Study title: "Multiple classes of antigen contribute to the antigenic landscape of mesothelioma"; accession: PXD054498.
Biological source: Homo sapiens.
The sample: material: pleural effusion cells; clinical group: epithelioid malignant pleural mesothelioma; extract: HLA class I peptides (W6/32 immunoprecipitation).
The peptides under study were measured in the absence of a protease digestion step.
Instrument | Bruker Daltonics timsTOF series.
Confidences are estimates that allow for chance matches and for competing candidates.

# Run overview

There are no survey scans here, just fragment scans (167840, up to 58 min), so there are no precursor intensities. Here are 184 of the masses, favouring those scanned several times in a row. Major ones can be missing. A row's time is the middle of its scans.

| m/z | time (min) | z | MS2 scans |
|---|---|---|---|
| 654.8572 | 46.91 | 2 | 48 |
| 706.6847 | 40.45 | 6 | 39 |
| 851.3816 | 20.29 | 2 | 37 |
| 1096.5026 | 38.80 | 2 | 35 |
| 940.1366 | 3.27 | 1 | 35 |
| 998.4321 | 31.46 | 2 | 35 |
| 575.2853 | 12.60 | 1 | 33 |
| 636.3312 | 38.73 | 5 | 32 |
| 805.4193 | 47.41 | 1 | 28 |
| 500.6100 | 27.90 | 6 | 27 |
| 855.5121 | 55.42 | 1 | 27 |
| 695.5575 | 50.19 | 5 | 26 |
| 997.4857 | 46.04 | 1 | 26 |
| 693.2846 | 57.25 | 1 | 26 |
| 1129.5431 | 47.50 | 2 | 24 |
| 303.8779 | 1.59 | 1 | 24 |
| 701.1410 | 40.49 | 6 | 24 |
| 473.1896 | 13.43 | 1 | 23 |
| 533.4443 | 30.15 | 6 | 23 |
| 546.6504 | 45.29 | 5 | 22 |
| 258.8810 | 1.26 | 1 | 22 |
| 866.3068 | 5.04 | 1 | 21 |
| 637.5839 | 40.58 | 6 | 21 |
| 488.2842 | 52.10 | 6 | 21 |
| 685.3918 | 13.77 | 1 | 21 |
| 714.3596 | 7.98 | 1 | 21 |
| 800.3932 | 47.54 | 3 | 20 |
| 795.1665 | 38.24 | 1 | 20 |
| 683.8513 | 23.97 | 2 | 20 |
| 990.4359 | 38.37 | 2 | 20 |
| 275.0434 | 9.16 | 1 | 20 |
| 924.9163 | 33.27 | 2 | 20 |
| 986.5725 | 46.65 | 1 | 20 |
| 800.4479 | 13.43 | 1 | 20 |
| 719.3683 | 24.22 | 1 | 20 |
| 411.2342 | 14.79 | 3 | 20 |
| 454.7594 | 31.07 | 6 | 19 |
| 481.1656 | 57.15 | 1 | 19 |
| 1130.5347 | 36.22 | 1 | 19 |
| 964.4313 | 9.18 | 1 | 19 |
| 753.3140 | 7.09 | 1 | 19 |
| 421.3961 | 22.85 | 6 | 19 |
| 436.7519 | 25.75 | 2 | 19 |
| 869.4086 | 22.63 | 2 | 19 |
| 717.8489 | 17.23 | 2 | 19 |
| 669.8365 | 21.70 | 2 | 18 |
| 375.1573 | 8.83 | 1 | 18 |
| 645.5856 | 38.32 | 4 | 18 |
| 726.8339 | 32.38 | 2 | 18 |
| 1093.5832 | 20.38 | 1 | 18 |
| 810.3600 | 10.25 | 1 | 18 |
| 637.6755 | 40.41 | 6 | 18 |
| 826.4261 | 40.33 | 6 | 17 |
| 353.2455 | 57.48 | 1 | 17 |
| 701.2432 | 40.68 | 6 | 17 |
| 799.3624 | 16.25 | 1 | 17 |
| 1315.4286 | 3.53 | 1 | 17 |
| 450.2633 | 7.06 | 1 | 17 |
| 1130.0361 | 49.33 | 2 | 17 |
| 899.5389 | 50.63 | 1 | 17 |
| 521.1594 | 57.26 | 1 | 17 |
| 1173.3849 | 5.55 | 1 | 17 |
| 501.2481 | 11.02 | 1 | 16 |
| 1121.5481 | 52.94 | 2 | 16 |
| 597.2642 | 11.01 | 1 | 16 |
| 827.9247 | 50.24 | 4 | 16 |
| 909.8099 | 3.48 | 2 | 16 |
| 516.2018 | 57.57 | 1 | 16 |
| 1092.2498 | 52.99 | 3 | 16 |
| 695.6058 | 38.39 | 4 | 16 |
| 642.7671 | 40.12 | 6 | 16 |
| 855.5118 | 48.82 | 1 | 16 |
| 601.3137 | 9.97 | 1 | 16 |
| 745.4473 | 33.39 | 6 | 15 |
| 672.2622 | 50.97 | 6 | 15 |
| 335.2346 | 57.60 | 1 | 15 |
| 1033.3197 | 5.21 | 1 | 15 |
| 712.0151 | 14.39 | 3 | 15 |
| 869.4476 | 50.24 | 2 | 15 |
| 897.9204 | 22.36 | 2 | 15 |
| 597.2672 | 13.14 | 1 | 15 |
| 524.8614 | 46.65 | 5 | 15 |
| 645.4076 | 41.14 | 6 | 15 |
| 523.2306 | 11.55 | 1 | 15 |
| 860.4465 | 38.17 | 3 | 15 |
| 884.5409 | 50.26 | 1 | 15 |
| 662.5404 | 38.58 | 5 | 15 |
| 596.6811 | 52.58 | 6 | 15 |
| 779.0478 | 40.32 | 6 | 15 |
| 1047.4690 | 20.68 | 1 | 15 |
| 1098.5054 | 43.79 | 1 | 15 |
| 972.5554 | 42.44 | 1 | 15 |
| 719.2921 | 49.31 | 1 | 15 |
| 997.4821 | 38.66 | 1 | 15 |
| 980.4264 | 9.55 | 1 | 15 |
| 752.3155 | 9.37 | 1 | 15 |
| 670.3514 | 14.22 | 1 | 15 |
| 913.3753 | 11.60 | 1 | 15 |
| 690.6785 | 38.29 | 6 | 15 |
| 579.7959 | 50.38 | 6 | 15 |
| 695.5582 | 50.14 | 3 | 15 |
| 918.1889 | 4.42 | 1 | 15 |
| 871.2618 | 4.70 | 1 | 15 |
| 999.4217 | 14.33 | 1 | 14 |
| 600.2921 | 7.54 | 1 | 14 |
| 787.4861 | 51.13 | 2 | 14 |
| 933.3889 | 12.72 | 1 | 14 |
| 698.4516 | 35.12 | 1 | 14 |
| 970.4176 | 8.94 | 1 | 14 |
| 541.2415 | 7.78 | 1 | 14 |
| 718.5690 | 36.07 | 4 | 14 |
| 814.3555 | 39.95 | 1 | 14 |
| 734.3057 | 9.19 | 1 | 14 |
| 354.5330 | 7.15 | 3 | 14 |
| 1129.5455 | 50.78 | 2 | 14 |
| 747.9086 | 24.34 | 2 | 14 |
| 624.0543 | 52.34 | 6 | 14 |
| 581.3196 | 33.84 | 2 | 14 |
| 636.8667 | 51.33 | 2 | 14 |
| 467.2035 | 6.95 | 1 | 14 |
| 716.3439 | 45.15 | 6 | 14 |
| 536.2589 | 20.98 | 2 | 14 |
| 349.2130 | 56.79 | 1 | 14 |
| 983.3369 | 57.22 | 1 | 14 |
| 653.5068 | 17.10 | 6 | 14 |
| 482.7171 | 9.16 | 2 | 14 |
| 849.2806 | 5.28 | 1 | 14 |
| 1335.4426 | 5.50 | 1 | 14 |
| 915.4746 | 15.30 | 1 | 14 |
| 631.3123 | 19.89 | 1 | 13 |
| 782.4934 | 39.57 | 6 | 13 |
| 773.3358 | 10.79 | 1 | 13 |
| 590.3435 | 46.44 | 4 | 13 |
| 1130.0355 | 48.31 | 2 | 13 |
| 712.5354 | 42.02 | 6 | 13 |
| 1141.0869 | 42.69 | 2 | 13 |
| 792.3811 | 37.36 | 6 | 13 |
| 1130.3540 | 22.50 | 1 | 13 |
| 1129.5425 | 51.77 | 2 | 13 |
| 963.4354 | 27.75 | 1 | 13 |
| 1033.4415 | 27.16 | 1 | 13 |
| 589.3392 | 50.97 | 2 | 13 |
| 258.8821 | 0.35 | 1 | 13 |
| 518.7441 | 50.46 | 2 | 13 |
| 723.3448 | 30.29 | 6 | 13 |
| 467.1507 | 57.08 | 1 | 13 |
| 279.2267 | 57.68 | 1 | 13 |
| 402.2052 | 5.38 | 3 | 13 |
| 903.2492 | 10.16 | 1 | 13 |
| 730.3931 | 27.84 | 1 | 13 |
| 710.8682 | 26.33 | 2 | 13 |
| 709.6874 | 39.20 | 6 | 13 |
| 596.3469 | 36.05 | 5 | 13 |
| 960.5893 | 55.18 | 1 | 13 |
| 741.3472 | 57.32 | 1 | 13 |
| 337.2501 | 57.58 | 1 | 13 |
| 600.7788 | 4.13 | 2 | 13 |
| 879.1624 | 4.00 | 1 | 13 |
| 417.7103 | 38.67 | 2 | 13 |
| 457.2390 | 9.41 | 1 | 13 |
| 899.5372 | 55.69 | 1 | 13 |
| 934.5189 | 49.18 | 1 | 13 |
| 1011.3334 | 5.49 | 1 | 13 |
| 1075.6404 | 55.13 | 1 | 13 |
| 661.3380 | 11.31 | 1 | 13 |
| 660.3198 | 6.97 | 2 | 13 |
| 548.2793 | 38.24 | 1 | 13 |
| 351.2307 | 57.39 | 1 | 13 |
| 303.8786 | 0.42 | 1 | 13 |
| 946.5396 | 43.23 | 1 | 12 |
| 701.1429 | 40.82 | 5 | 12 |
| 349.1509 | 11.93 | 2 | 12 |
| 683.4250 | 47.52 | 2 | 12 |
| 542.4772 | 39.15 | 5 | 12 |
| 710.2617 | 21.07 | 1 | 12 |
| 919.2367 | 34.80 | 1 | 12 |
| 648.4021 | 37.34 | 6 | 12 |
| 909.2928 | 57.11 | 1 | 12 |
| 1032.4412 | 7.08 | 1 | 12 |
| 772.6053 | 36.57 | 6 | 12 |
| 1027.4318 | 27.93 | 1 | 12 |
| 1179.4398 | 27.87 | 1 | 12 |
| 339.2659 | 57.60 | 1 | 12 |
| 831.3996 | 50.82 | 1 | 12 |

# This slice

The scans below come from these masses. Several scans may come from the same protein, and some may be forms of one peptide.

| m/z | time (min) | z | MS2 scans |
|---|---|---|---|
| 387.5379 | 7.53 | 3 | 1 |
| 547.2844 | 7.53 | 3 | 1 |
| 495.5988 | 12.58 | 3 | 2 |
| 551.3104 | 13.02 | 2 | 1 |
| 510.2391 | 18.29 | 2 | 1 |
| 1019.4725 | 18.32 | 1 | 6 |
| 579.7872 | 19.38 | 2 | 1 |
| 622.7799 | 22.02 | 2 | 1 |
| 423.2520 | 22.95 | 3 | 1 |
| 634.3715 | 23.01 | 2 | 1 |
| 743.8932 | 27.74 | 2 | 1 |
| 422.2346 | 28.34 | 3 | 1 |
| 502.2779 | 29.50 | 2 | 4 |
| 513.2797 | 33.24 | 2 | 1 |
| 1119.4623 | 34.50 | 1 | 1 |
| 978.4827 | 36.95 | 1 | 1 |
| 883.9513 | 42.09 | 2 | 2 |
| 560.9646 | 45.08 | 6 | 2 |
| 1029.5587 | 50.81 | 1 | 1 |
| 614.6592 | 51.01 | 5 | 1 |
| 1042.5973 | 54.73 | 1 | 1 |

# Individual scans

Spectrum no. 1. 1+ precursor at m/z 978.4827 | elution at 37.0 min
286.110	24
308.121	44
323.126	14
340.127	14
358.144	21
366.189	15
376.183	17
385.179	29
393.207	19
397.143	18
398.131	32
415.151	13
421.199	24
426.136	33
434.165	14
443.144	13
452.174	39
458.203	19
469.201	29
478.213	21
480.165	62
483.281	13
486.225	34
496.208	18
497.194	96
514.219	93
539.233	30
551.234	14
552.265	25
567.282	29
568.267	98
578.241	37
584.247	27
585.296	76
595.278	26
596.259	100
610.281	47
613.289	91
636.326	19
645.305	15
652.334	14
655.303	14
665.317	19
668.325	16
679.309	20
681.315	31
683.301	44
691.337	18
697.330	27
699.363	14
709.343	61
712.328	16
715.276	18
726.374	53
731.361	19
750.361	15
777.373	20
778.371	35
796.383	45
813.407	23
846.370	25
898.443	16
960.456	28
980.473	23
Rank 1: VENNGVLSF (99%)
Source protein: Tyrosine--tRNA ligase, cytoplasmic (YARS1, P54577)
Ions assigned: b6-NH3 (596.259) | b5-NH3 (497.194) | b5 (514.219) | b6 (613.289) | a6 (585.296) | b7-NH3 (709.343) | b7 (726.374) | b8-NH3 (796.383) | a5 (486.225) | NNGV internal (385.179) | p-H2O (960.456) | b6-H2O (595.278) | NNG internal (286.110) | b8 (813.407) | y6 (636.326) | b5-H2O (496.208) | y3 (366.189) | y7 (750.361) | ENNG internal (415.151)

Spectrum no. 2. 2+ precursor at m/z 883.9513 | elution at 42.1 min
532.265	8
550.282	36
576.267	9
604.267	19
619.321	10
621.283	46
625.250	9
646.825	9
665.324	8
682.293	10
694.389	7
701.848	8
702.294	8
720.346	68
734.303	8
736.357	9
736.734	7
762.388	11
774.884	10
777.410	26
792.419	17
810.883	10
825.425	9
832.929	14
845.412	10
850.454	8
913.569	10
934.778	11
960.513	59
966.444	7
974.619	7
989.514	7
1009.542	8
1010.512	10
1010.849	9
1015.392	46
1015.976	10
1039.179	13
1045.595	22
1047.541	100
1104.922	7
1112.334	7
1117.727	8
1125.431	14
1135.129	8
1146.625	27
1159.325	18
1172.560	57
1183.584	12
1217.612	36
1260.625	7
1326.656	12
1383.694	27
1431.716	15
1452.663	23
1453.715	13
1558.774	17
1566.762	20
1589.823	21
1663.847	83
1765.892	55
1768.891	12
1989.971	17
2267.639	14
Rank 1: TDYQLVSPAKNPSSLF (90%)
Source protein: ATP-dependent RNA helicase DDX24 (DDX24, Q9GZR7)
Ions assigned: y10 (1047.541) | b6 (720.346) | y9 (960.513) | b5 (621.283) | y5 (550.282) | b11 (1217.612) | y11 (1146.625) | b13-H2O (1383.694) | b5-NH3 (604.267) | y7 (792.419) | b14-NH3^2+ (736.357) | y5-H2O (532.265) | y13^2+ (694.389)

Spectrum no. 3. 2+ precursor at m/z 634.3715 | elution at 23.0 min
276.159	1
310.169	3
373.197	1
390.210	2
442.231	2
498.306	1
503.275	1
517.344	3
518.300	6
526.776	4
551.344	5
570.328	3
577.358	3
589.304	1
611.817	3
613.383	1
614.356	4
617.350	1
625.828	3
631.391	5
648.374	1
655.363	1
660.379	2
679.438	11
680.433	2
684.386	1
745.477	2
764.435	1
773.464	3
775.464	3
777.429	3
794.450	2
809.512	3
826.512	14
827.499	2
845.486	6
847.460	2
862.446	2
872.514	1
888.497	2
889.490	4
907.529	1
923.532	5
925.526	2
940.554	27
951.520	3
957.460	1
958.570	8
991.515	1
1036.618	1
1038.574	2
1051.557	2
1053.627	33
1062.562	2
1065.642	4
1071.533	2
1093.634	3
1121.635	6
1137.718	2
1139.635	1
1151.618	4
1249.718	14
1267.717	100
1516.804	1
Rank 1: DVINFKKIYK (99%)
Source protein: ATP-dependent RNA helicase DDX24 (DDX24, Q9GZR7)
Ions assigned: p (1267.717) | y8 (1053.627) | y7 (940.554) | y6 (826.512) | y5 (679.438) | b8 (958.570) | b9 (1121.635) | b7 (845.486) | NFKK internal (518.300) | y7-NH3 (923.532) | y4 (551.344) | y2 (310.169) | a9 (1093.634) | y6-NH3 (809.512) | FKKI internal (517.344) | b7-H2O (827.499) | NFK internal (390.210) | y5 M+1 (680.433) | b4 (442.231) | b5 (589.304) | y8-NH3 (1036.618)
Apparently also in the isolation window: DVYDIKKQAW/2 at m/z 633.32, with y5 (660.379) | y6 (773.464) | y7 (888.497) | y8 (1051.557)

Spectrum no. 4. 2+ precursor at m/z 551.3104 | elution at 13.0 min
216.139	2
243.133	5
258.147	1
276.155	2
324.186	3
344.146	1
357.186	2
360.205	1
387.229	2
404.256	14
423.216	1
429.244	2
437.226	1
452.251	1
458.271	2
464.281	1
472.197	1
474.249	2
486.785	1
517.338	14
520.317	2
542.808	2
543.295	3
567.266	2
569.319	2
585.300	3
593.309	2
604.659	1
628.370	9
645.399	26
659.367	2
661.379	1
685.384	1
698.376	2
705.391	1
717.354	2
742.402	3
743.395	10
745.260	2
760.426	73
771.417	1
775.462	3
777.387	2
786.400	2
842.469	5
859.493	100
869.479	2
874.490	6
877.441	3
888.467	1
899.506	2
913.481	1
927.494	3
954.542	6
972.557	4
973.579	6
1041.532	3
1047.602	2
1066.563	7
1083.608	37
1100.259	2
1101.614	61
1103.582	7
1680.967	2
Rank 1: EIVDQIKTR (99%)
Source protein: RWD domain-containing protein 1 (RWDD1, Q9H446)
Ions assigned: y7 (859.493) | y6 (760.426) | p (1101.614) | y5 (645.399) | y4 (517.338) | y3 (404.256) | y6-NH3 (743.395) | y5-NH3 (628.370) | y8-H2O (954.542) | y7-NH3 (842.469) | b2 (243.133) | y8 (972.557) | b5 (585.300) | b8 (927.494) | y6-H2O (742.402) | b3-H2O (324.186) | a8 (899.506) | b6 (698.376) | y3-NH3 (387.229) | p-NH3^2+ (542.808) | y2 (276.155) | b5-H2O (567.266) | y2-H2O (258.147) | y8^2+ (486.785)

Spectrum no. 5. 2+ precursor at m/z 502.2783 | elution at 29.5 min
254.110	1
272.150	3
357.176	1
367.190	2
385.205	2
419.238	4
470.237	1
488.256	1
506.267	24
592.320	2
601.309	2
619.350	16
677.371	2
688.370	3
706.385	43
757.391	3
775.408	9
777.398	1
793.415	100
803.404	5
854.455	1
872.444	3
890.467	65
Rank 1: LPSSLM(ox)LLN (50%) / LPSSIVQM(ox)L (35%)
Ions assigned (best match): y7 (793.415) | y8 (890.467) | y6 (706.385) | y4 (506.267) | y5 (619.350) | y7-H2O (775.408) | y6-H2O (688.370) | b4 (385.205) | y4-H2O (488.256)

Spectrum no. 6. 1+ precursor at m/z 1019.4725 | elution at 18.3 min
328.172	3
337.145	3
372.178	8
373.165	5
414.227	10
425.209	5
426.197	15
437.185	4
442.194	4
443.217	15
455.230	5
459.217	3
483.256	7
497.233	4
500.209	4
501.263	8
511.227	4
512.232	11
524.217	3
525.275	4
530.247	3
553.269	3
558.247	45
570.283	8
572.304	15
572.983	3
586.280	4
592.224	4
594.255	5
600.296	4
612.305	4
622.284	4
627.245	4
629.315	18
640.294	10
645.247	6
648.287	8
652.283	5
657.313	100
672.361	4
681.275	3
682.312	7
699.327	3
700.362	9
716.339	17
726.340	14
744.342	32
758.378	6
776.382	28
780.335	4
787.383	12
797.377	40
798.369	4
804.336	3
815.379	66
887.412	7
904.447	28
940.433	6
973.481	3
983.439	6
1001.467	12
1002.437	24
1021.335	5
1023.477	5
Rank 1: DQKADVSAW (99%)
Source protein: ATP-dependent RNA helicase DDX24 (DDX24, Q9GZR7)
Ions assigned: b6 (657.313) | b8 (815.379) | b5 (558.247) | b8-H2O (797.377) | b7 (744.342) | y8 (904.447) | y7 (776.382) | p-NH3 (1002.437) | a6 (629.315) | a7 (716.339) | b4-NH3 (426.197) | b4 (443.217) | b7-H2O (726.340) | p-H2O (1001.467) | a8 (787.383) | KADV internal (414.227) | b6-NH3 (640.294) | y6 (648.287) | b3 (372.178) | y8-NH3 (887.412) | y7-H2O (758.378) | b4-H2O (425.209) | ADVS internal (373.165) | b8-NH3 (798.369) | a5 (530.247)

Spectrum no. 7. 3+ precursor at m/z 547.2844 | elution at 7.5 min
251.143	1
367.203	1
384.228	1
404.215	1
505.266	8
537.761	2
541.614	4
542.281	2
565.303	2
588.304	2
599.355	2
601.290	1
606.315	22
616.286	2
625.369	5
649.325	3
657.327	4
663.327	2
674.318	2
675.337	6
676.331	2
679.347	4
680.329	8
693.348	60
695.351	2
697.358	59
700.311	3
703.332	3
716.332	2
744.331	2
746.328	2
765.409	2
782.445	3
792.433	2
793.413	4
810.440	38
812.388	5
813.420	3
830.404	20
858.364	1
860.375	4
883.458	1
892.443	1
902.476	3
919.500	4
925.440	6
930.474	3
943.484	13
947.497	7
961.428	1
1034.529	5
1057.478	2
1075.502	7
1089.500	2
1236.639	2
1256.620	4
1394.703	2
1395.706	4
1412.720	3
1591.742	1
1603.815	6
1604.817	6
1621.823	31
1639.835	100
Rank 1: QVRPTDLHSTTQTR (99%)
Source protein: Cytochrome P450 2S1 (CYP2S1, Q96SQ9)
Ions assigned: p (1639.835) | y6 (693.348) | b6 (697.358) | b7 (810.440) | y5 (606.315) | y7 (830.404) | y8 (943.484) | b6-NH3 (680.329) | y4 (505.266) | b8 (947.497) | y6-H2O (675.337) | y7-H2O (812.388) | b9 (1034.529) | b7-NH3 (793.413) | y11 (1256.620) | b6-H2O (679.347) | a8 (919.500) | y12-NH3 (1395.706) | p-NH3^3+ (541.614) | b8-NH3 (930.474) | a7 (782.445) | y12 (1412.720) | y12-H2O (1394.703) | y5-H2O (588.304) | b11 (1236.639) | b5-NH3 (565.303) | y6-NH3 (676.331) | b7-H2O (792.433) | b12-NH3^2+ (674.318) | b3 (384.228) | b3-NH3 (367.203) | y3 (404.215)

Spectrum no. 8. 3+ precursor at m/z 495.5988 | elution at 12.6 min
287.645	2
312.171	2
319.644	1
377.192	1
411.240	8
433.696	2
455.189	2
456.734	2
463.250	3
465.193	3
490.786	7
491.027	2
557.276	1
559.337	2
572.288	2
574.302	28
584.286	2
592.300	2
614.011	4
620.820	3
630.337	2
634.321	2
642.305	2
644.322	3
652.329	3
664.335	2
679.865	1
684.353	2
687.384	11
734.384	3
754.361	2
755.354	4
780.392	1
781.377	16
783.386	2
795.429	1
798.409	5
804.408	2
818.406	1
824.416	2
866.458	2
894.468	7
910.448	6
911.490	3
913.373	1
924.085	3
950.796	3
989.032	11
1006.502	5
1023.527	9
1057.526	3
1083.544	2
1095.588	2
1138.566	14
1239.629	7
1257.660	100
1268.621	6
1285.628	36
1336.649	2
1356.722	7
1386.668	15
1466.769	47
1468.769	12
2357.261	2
Rank 1: QVPRTSEIYVHR (99%)
Source protein: ATP-dependent RNA helicase DDX24 (DDX24, Q9GZR7)
Ions assigned: y10 (1257.660) | y4 (574.302) | b7-NH3 (781.377) | y5 (687.384) | y3 (411.240) | y11 (1356.722) | b8-NH3 (894.468) | y10-H2O (1239.629) | b7 (798.409) | b9-NH3 (1057.526) | b6-NH3 (652.329) | b8 (911.490) | y10-NH3^2+ (620.820) | y2 (312.171) | PRTSEI internal (684.353) | y9-NH3^2+ (572.288) | b7-H2O (780.392) | y4-NH3 (557.276)

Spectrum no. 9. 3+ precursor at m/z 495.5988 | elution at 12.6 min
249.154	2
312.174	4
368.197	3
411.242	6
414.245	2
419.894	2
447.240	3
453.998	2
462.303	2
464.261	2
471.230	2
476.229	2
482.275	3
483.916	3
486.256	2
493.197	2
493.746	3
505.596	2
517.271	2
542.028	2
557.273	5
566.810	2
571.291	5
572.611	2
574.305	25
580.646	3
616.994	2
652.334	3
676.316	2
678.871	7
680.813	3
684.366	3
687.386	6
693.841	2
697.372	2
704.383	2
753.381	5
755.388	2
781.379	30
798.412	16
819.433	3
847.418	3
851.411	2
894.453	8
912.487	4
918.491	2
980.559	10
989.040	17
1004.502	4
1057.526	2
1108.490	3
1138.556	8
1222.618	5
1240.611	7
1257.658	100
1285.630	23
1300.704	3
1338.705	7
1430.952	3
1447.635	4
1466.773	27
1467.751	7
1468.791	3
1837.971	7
The same precursor as scan 8 and at about the same time. The peaks in common include that scan's b7, y2, y3, y4, y5 and y10.
Rank 1: QVPRTSEIYVHR (99%)
Source protein: ATP-dependent RNA helicase DDX24 (DDX24, Q9GZR7)
Ions assigned: y10 (1257.658) | b7-NH3 (781.379) | y4 (574.305) | b7 (798.412) | b8-NH3 (894.453) | y11^2+ (678.871) | y11-H2O (1338.705) | y3 (411.242) | y5 (687.386) | y4-NH3 (557.273) | y2 (312.174) | y8 (1004.502) | b6-NH3 (652.334) | b8-H2O^2+ (447.240) | PRTSEI internal (684.366) | y8-H2O^2+ (493.746) | b9-NH3 (1057.526) | b4-NH3 (464.261) | y10^3+ (419.894)

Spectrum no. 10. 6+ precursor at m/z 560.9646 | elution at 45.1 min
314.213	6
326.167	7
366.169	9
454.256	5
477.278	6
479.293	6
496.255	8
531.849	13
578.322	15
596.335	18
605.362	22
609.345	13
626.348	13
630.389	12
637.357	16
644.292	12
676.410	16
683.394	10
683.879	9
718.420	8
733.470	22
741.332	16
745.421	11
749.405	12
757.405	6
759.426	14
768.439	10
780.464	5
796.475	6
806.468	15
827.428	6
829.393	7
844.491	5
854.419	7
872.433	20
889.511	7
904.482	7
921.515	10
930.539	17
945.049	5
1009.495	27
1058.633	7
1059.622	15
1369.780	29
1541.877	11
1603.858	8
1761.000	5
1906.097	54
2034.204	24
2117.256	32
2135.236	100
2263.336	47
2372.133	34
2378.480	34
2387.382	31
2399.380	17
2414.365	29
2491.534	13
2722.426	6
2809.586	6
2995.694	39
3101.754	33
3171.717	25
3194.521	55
Rank 1: no peptide assigned

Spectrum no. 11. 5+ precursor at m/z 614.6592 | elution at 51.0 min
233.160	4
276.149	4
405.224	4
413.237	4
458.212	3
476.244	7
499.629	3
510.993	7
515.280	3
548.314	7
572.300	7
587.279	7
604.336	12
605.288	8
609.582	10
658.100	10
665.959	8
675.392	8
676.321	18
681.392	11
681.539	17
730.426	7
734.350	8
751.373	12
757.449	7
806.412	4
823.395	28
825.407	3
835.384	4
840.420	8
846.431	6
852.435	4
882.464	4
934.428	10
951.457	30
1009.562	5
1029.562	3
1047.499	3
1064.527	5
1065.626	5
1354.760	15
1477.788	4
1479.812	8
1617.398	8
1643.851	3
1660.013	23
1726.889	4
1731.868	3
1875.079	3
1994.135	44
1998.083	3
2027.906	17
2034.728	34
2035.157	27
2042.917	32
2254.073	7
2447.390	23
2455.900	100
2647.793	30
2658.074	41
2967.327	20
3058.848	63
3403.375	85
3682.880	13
Rank 1: none found
A peptide near this m/z would explain some peaks: AEFKEAFQLF/2 at m/z 615.31, with b4 (476.244) | b5 (605.288) | b6 (676.321) | b7 (823.395) | y7 (882.464) | b8 (951.457) | b9 (1064.527)

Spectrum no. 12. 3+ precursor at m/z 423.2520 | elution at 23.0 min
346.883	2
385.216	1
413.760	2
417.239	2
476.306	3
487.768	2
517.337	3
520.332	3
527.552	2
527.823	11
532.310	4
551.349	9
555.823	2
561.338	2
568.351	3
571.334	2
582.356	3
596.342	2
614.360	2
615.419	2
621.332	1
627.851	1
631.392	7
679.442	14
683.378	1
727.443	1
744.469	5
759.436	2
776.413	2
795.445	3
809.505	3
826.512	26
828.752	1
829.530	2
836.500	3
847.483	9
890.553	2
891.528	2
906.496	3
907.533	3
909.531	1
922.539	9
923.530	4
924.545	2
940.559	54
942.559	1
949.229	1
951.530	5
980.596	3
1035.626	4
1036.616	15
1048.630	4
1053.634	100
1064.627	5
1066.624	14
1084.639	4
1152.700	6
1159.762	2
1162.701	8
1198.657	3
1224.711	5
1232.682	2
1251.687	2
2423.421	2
The same neutral mass as scan 3, at another charge and at about the same time. The peaks in common include scan 3's y4, y5, y6, y7 and y8.
Rank 1: DVINFKKIYK (99%)
Source protein: ATP-dependent RNA helicase DDX24 (DDX24, Q9GZR7)
Ions assigned: y8 (1053.634) | y7 (940.559) | y6 (826.512) | y8-NH3 (1036.616) | y5 (679.442) | y4 (551.349) | y9 (1152.700) | y7-NH3 (923.530) | y9-NH3^2+ (568.351) | FKKI internal (517.337) | y7-NH3 M+1 (924.545) | p-H2O^3+ (417.239) | y6^2+ (413.760)

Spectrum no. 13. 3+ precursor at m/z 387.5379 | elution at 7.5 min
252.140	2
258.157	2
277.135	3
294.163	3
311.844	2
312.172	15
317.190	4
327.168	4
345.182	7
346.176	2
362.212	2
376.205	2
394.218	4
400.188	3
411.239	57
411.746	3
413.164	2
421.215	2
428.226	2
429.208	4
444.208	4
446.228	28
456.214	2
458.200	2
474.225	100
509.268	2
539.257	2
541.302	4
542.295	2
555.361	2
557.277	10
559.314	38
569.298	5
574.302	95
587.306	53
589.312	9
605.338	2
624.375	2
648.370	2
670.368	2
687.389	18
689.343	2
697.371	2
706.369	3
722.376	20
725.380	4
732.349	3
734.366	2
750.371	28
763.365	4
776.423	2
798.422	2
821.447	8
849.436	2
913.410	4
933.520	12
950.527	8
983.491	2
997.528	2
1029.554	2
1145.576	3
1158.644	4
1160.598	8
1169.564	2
Against scan 8, this peptide measures about 324.18 Da lighter. Recurring here: scan 8's y2, y3, y4 and y5. Shifted by that mass: that scan's b7 to 474.225 (b4 here), b8 to 587.306 (b5 here).
Rank 1: RTSEIYVHR (99%)
Source protein: ATP-dependent RNA helicase DDX24 (DDX24, Q9GZR7)
Ions assigned: b4 (474.225) | y4 (574.302) | y3 (411.239) | b5 (587.306) | a5 (559.314) | a4 (446.228) | b6 (750.371) | a6 (722.376) | y5 (687.389) | y2 (312.172) | y4-NH3 (557.277) | a7 (821.447) | p (1160.598) | b3 (345.182) | b5-H2O (569.298) | a3 (317.190) | y3-NH3 (394.218) | b3-H2O (327.168) | b6-H2O (732.349) | YVH internal (400.188) | b5^2+ (294.163) | b4-H2O (456.214) | y6-H2O (798.422) | b2 (258.157) | y5-NH3 (670.368) | b7 (849.436)

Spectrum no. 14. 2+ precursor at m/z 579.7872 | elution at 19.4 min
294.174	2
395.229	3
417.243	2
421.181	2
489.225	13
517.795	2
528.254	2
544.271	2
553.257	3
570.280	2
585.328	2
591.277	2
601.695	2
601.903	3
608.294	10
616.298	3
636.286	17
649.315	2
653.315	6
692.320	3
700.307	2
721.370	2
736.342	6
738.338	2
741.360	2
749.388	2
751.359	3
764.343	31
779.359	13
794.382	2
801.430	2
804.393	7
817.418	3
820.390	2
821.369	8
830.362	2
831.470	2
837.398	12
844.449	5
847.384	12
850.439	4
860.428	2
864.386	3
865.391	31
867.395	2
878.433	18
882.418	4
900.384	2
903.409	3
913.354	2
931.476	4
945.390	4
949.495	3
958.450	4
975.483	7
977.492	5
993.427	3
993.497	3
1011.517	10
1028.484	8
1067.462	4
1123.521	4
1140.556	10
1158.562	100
Rank 1: TRCQFQTKF (99%)
Source protein: Golgin subfamily A member 7 (GOLGA7, Q7Z5G4)
Ions assigned: p (1158.562) | b6 (764.343) | b7 (865.391) | b5 (636.286) | b4 (489.225) | a7 (837.398) | b7-H2O (847.384) | a5 (608.294) | b8-H2O (975.483) | a6 (736.342) | y5-NH3 (653.315) | y3 (395.229) | b8 (993.497) | y2 (294.174)

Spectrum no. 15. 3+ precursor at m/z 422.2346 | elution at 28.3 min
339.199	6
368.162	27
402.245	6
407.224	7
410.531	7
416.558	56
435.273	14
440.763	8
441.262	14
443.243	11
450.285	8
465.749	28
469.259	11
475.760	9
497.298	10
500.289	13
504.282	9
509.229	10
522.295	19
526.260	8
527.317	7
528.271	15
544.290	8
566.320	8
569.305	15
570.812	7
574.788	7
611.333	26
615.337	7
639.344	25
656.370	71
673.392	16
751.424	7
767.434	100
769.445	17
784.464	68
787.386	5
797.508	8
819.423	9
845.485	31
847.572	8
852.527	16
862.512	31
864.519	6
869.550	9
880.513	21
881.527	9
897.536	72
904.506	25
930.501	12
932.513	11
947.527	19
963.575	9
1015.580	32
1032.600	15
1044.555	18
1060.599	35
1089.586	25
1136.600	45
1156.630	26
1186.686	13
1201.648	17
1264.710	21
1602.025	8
Rank 1: KERELKIYW (85%)
Source protein: Tyrosine--tRNA ligase, cytoplasmic (YARS1, P54577)
Ions assigned: b6-NH3 (767.434) | b7 (897.536) | b5 (656.370) | b6 (784.464) | p-NH3^3+ (416.558) | y8 (1136.600) | b8 (1060.599) | y2 (368.162) | b5-NH3 (639.344) | b7-NH3 (880.513) | p (1264.710) | b8-NH3^2+ (522.295) | a8 (1032.600) | EREL internal (528.271) | y7^2+ (504.282) | a7 (869.550) | b7-NH3 M+1 (881.527) | b7-NH3^2+ (440.763) | b4-NH3 (526.260)

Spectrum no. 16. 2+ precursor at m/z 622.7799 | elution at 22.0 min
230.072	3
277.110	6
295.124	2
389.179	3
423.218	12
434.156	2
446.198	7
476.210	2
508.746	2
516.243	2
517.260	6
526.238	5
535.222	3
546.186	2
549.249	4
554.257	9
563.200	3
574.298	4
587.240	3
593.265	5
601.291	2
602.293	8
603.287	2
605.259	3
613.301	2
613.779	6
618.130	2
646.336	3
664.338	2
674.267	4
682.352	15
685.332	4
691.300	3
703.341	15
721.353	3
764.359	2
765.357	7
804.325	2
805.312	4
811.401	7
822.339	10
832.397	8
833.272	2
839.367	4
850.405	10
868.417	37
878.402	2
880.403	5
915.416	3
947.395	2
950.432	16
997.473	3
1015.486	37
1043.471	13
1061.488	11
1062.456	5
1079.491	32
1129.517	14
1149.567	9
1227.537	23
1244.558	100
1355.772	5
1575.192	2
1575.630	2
Rank 1: DNFGEKMKEF (99%)
Source protein: Calretinin (CALB2, P22676)
Ions assigned: p (1244.558) | y8 (1015.486) | y7 (868.417) | b9 (1079.491) | b8 (950.432) | y5 (682.352) | y9 (1129.517) | y3 (423.218) | b9-H2O (1061.488) | y7-H2O (850.405) | b7 (822.339) | y4 (554.257) | y6 (811.401) | GEKM internal (446.198) | y2-H2O (277.110) | p-H2O^2+ (613.779) | b9-NH3 (1062.456) | b7-NH3 (805.312) | b6-NH3 (674.267) | b2 (230.072) | b5 (563.200) | y8-H2O (997.473) | EKM internal (389.179) | b6 (691.300) | b7-H2O (804.325) | y5-H2O (664.338) | y2 (295.124) | b5-NH3 (546.186) | b4 (434.156)

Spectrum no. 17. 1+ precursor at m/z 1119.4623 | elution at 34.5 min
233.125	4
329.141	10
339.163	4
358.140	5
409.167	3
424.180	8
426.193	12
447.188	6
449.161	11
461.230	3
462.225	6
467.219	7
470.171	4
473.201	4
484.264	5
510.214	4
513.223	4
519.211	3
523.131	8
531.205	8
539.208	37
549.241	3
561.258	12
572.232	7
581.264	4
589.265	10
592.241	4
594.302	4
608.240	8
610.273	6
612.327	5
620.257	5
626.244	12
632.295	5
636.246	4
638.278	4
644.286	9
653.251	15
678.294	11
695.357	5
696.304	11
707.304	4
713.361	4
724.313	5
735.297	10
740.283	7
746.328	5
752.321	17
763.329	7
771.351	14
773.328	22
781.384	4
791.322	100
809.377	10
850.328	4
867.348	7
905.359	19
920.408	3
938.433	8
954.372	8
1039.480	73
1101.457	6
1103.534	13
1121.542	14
Rank 1: DVNPYYDSF (99%)
Source protein: Leucine--tRNA ligase, cytoplasmic (LARS1, Q9P2J5)
Ions assigned: y6 (791.322) | PYYD internal (539.208) | y7 (905.359) | b6 (752.321) | a5 (561.258) | PYYDS internal (626.244) | b4 (426.193) | b5 (589.265) | b6-NH3 (735.297) | b3 (329.141) | y4 (531.205) | b8 (954.372) | PYY internal (424.180) | b7 (867.348) | b5-NH3 (572.232) | p-H2O (1101.457) | b7-NH3 (850.328) | b4-NH3 (409.167)

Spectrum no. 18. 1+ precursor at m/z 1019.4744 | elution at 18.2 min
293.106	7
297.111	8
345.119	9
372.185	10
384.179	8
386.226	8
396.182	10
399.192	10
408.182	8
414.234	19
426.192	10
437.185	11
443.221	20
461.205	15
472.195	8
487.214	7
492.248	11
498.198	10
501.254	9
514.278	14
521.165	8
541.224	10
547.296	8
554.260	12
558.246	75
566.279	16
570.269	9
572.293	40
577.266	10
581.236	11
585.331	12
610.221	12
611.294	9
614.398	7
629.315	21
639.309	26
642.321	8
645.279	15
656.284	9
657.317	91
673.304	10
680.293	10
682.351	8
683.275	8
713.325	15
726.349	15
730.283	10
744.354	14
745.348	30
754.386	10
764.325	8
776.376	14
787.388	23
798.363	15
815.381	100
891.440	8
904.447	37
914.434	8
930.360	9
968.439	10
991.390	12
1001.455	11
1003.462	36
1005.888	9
The same precursor as scan 6 and at about the same time. Shared peaks include that scan's b3, b4, b5, b6, b7, b8, y7 and y8.
Rank 1: DQKADVSAW (99%)
Source protein: ATP-dependent RNA helicase DDX24 (DDX24, Q9GZR7)
Ions assigned: b8 (815.381) | b6 (657.317) | b5 (558.246) | y8 (904.447) | b6-H2O (639.309) | a8 (787.388) | a6 (629.315) | b4 (443.221) | KADV internal (414.234) | b8-NH3 (798.363) | b7-H2O (726.349) | y7 (776.376) | b7 (744.354) | p-H2O (1001.455) | b4-NH3 (426.192) | b5-NH3 (541.224) | y5 (577.266) | b3 (372.185)

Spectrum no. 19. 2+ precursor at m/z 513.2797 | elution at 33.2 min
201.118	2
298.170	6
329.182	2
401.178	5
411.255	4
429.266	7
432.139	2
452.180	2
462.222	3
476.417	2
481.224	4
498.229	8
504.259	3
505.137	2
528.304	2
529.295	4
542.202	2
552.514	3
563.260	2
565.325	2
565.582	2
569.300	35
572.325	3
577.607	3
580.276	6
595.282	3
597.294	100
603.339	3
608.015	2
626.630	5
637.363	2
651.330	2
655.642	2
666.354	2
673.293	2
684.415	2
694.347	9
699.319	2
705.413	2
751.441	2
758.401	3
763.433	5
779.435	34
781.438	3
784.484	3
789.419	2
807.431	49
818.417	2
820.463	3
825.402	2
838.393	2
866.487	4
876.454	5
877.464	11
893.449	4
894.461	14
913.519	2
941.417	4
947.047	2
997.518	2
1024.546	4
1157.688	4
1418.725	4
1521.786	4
Rank 1: ERDPVPLSI (99%)
Source protein: Exosome complex component RRP45 (EXOSC9, Q06265)
Ions assigned: b5 (597.294) | b7 (807.431) | a5 (569.300) | a7 (779.435) | b8 (894.461) | b6 (694.347) | b4 (498.229) | y4 (429.266) | PLS internal (298.170) | b8-H2O (876.454) | b3 (401.178) | y4-H2O (411.255) | b7-H2O (789.419) | y2-H2O (201.118) | a6 (666.354)

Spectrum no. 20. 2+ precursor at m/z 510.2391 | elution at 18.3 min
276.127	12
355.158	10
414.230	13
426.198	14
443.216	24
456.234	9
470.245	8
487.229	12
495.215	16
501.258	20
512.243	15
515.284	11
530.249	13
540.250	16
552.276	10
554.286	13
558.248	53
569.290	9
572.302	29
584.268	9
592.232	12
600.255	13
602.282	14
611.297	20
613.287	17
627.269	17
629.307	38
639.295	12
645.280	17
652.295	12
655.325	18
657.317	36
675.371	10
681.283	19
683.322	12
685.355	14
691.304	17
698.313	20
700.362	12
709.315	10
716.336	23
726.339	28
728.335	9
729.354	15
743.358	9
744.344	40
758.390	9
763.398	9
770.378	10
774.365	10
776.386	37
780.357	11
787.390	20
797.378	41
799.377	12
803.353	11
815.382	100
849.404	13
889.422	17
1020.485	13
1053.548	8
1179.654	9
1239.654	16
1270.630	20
Same neutral mass as scan 6, at another charge and at about the same time. Shared peaks include scan 6's b4, b5, b6, b7, b8 and y7.
Rank 1: DQKADVSAW (99%)
Source protein: ATP-dependent RNA helicase DDX24 (DDX24, Q9GZR7)
Ions assigned: b8 (815.382) | b5 (558.248) | b8-H2O (797.378) | b7 (744.344) | y7 (776.386) | b6 (657.317) | b7-H2O (726.339) | b4 (443.216) | a8 (787.390) | b4-NH3 (426.198) | KADV internal (414.230) | a5 (530.249) | y2 (276.127) | b6-H2O (639.295) | b3-NH3 (355.158) | y7-H2O (758.390)

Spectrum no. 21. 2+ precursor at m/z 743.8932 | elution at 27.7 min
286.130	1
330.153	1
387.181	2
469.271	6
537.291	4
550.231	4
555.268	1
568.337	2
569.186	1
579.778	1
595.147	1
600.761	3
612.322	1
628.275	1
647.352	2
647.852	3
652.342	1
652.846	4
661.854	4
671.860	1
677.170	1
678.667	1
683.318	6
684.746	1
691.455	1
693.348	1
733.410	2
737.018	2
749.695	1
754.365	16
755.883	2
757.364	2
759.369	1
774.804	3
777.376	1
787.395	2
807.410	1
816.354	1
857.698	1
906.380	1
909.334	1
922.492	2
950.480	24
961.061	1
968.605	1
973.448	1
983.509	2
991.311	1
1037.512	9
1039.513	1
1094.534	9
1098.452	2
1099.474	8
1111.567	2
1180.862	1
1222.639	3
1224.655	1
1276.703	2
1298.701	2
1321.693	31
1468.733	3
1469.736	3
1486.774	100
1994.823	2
Rank 1: (ac)-MRPQQAPVSGKVF (99%)
Source protein: Golgin subfamily A member 7 (GOLGA7, Q7Z5G4)
Ions assigned: p (1486.774) | b12 (1321.693) | b8 (950.480) | b6 (754.365) | b9 (1037.512) | b10 (1094.534) | b5 (683.318) | PVSGK internal (469.271) | b12-NH3^2+ (652.846) | y5 (537.291) | b11 (1222.639) | y7 (733.410) | a8 (922.492) | PVSGKV internal (568.337) | b2 (330.153) | b4 (555.268) | b12-H2O^2+ (652.342)

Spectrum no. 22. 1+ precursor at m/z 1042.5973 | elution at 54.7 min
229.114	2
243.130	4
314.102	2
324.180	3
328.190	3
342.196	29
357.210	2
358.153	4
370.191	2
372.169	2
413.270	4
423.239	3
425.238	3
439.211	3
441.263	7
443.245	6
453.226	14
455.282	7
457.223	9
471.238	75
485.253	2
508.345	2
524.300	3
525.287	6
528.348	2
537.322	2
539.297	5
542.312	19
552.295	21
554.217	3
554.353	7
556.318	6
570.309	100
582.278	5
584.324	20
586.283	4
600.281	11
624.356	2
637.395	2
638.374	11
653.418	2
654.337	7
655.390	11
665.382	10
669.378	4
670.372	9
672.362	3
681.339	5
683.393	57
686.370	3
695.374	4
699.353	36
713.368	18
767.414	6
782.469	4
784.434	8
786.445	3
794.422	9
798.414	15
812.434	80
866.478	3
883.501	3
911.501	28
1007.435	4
Rank 1: EVIEVLEVL (95%)
Source protein: Dolichol kinase (DOLK, Q9UPQ8)
Ions assigned: b5 (570.309) | b7 (812.434) | b4 (471.238) | b6 (683.393) | b3 (342.196) | b8 (911.501) | b5-H2O (552.295) | a5 (542.312) | b4-H2O (453.226) | a6 (655.390) | b6-H2O (665.382) | b7-H2O (794.422) | a7 (784.434) | y4-H2O (455.282) | y5-H2O (554.353) | VIEV internal (441.263) | a4 (443.245) | IE internal (243.130) | a8 (883.501) | b2 (229.114)

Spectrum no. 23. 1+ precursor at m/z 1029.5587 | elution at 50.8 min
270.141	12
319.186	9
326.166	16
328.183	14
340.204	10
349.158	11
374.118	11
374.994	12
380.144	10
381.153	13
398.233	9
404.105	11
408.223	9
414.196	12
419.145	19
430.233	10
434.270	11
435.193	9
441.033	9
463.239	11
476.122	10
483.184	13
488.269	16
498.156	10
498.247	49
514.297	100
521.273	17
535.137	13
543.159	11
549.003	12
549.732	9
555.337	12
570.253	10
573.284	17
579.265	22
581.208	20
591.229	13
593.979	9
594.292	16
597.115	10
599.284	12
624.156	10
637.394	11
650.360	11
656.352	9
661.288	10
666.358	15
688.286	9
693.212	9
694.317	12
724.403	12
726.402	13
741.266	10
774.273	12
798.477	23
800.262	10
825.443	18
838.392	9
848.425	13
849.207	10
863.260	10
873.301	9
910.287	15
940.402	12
Rank 1: EVVSTPVLW (80%)
Source protein: Exosome complex component RRP45 (EXOSC9, Q06265), if the peptide is right
Ions assigned: y4 (514.297) | b5-H2O (498.247) | b8 (825.443) | b3 (328.183)

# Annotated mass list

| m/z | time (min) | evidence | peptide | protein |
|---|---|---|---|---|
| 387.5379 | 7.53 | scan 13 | RTSEIYVHR | DDX24 |
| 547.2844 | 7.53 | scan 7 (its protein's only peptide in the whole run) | QVRPTDLHSTTQTR | CYP2S1 (rests on one peptide) |
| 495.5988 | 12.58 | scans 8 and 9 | QVPRTSEIYVHR | DDX24 |
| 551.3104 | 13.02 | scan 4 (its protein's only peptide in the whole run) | EIVDQIKTR | RWDD1 (rests on one peptide) |
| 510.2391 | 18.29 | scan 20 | DQKADVSAW | DDX24 |
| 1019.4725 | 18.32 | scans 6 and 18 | DQKADVSAW | DDX24 |
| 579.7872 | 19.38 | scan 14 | TRCQFQTKF | GOLGA7 |
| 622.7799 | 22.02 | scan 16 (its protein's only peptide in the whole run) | DNFGEKMKEF | CALB2 (rests on one peptide) |
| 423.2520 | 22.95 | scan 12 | DVINFKKIYK | DDX24 |
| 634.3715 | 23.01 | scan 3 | DVINFKKIYK | DDX24 |
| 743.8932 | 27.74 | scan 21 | (ac)-MRPQQAPVSGKVF | GOLGA7 |
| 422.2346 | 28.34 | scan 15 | KERELKIYW | YARS1 |
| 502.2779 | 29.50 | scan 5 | LPSSLM(ox)LLN (only a guess) | - |
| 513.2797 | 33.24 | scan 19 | ERDPVPLSI | EXOSC9 |
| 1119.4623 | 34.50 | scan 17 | DVNPYYDSF | LARS1 |
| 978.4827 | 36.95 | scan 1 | VENNGVLSF | YARS1 |
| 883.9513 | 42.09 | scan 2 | TDYQLVSPAKNPSSLF | DDX24 |
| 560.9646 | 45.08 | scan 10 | unassigned | - |
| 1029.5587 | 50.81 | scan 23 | EVVSTPVLW (uncertain) | EXOSC9, if the peptide is right |
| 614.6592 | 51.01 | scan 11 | unassigned | - |
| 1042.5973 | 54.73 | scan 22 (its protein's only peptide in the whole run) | EVIEVLEVL | DOLK (rests on one peptide) |

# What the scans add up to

- Scans 1 and 15: 2 peptides of Tyrosine--tRNA ligase, cytoplasmic (YARS1, P54577). These scans cover residues 32-40 and 255-263 of its 528 residues.
- Scans 2, 3, 6, 8, 9, 12, 13, 18 and 20: 5 peptides of ATP-dependent RNA helicase DDX24 (DDX24, Q9GZR7). These scans cover residues 54-69, 186-194, 663-674 and 695-704 of its 859 residues.
- Scans 14 and 21: 2 peptides of Golgin subfamily A member 7 (GOLGA7, Q7Z5G4). These scans cover residues 1-13 and 22-30 of its 137 residues.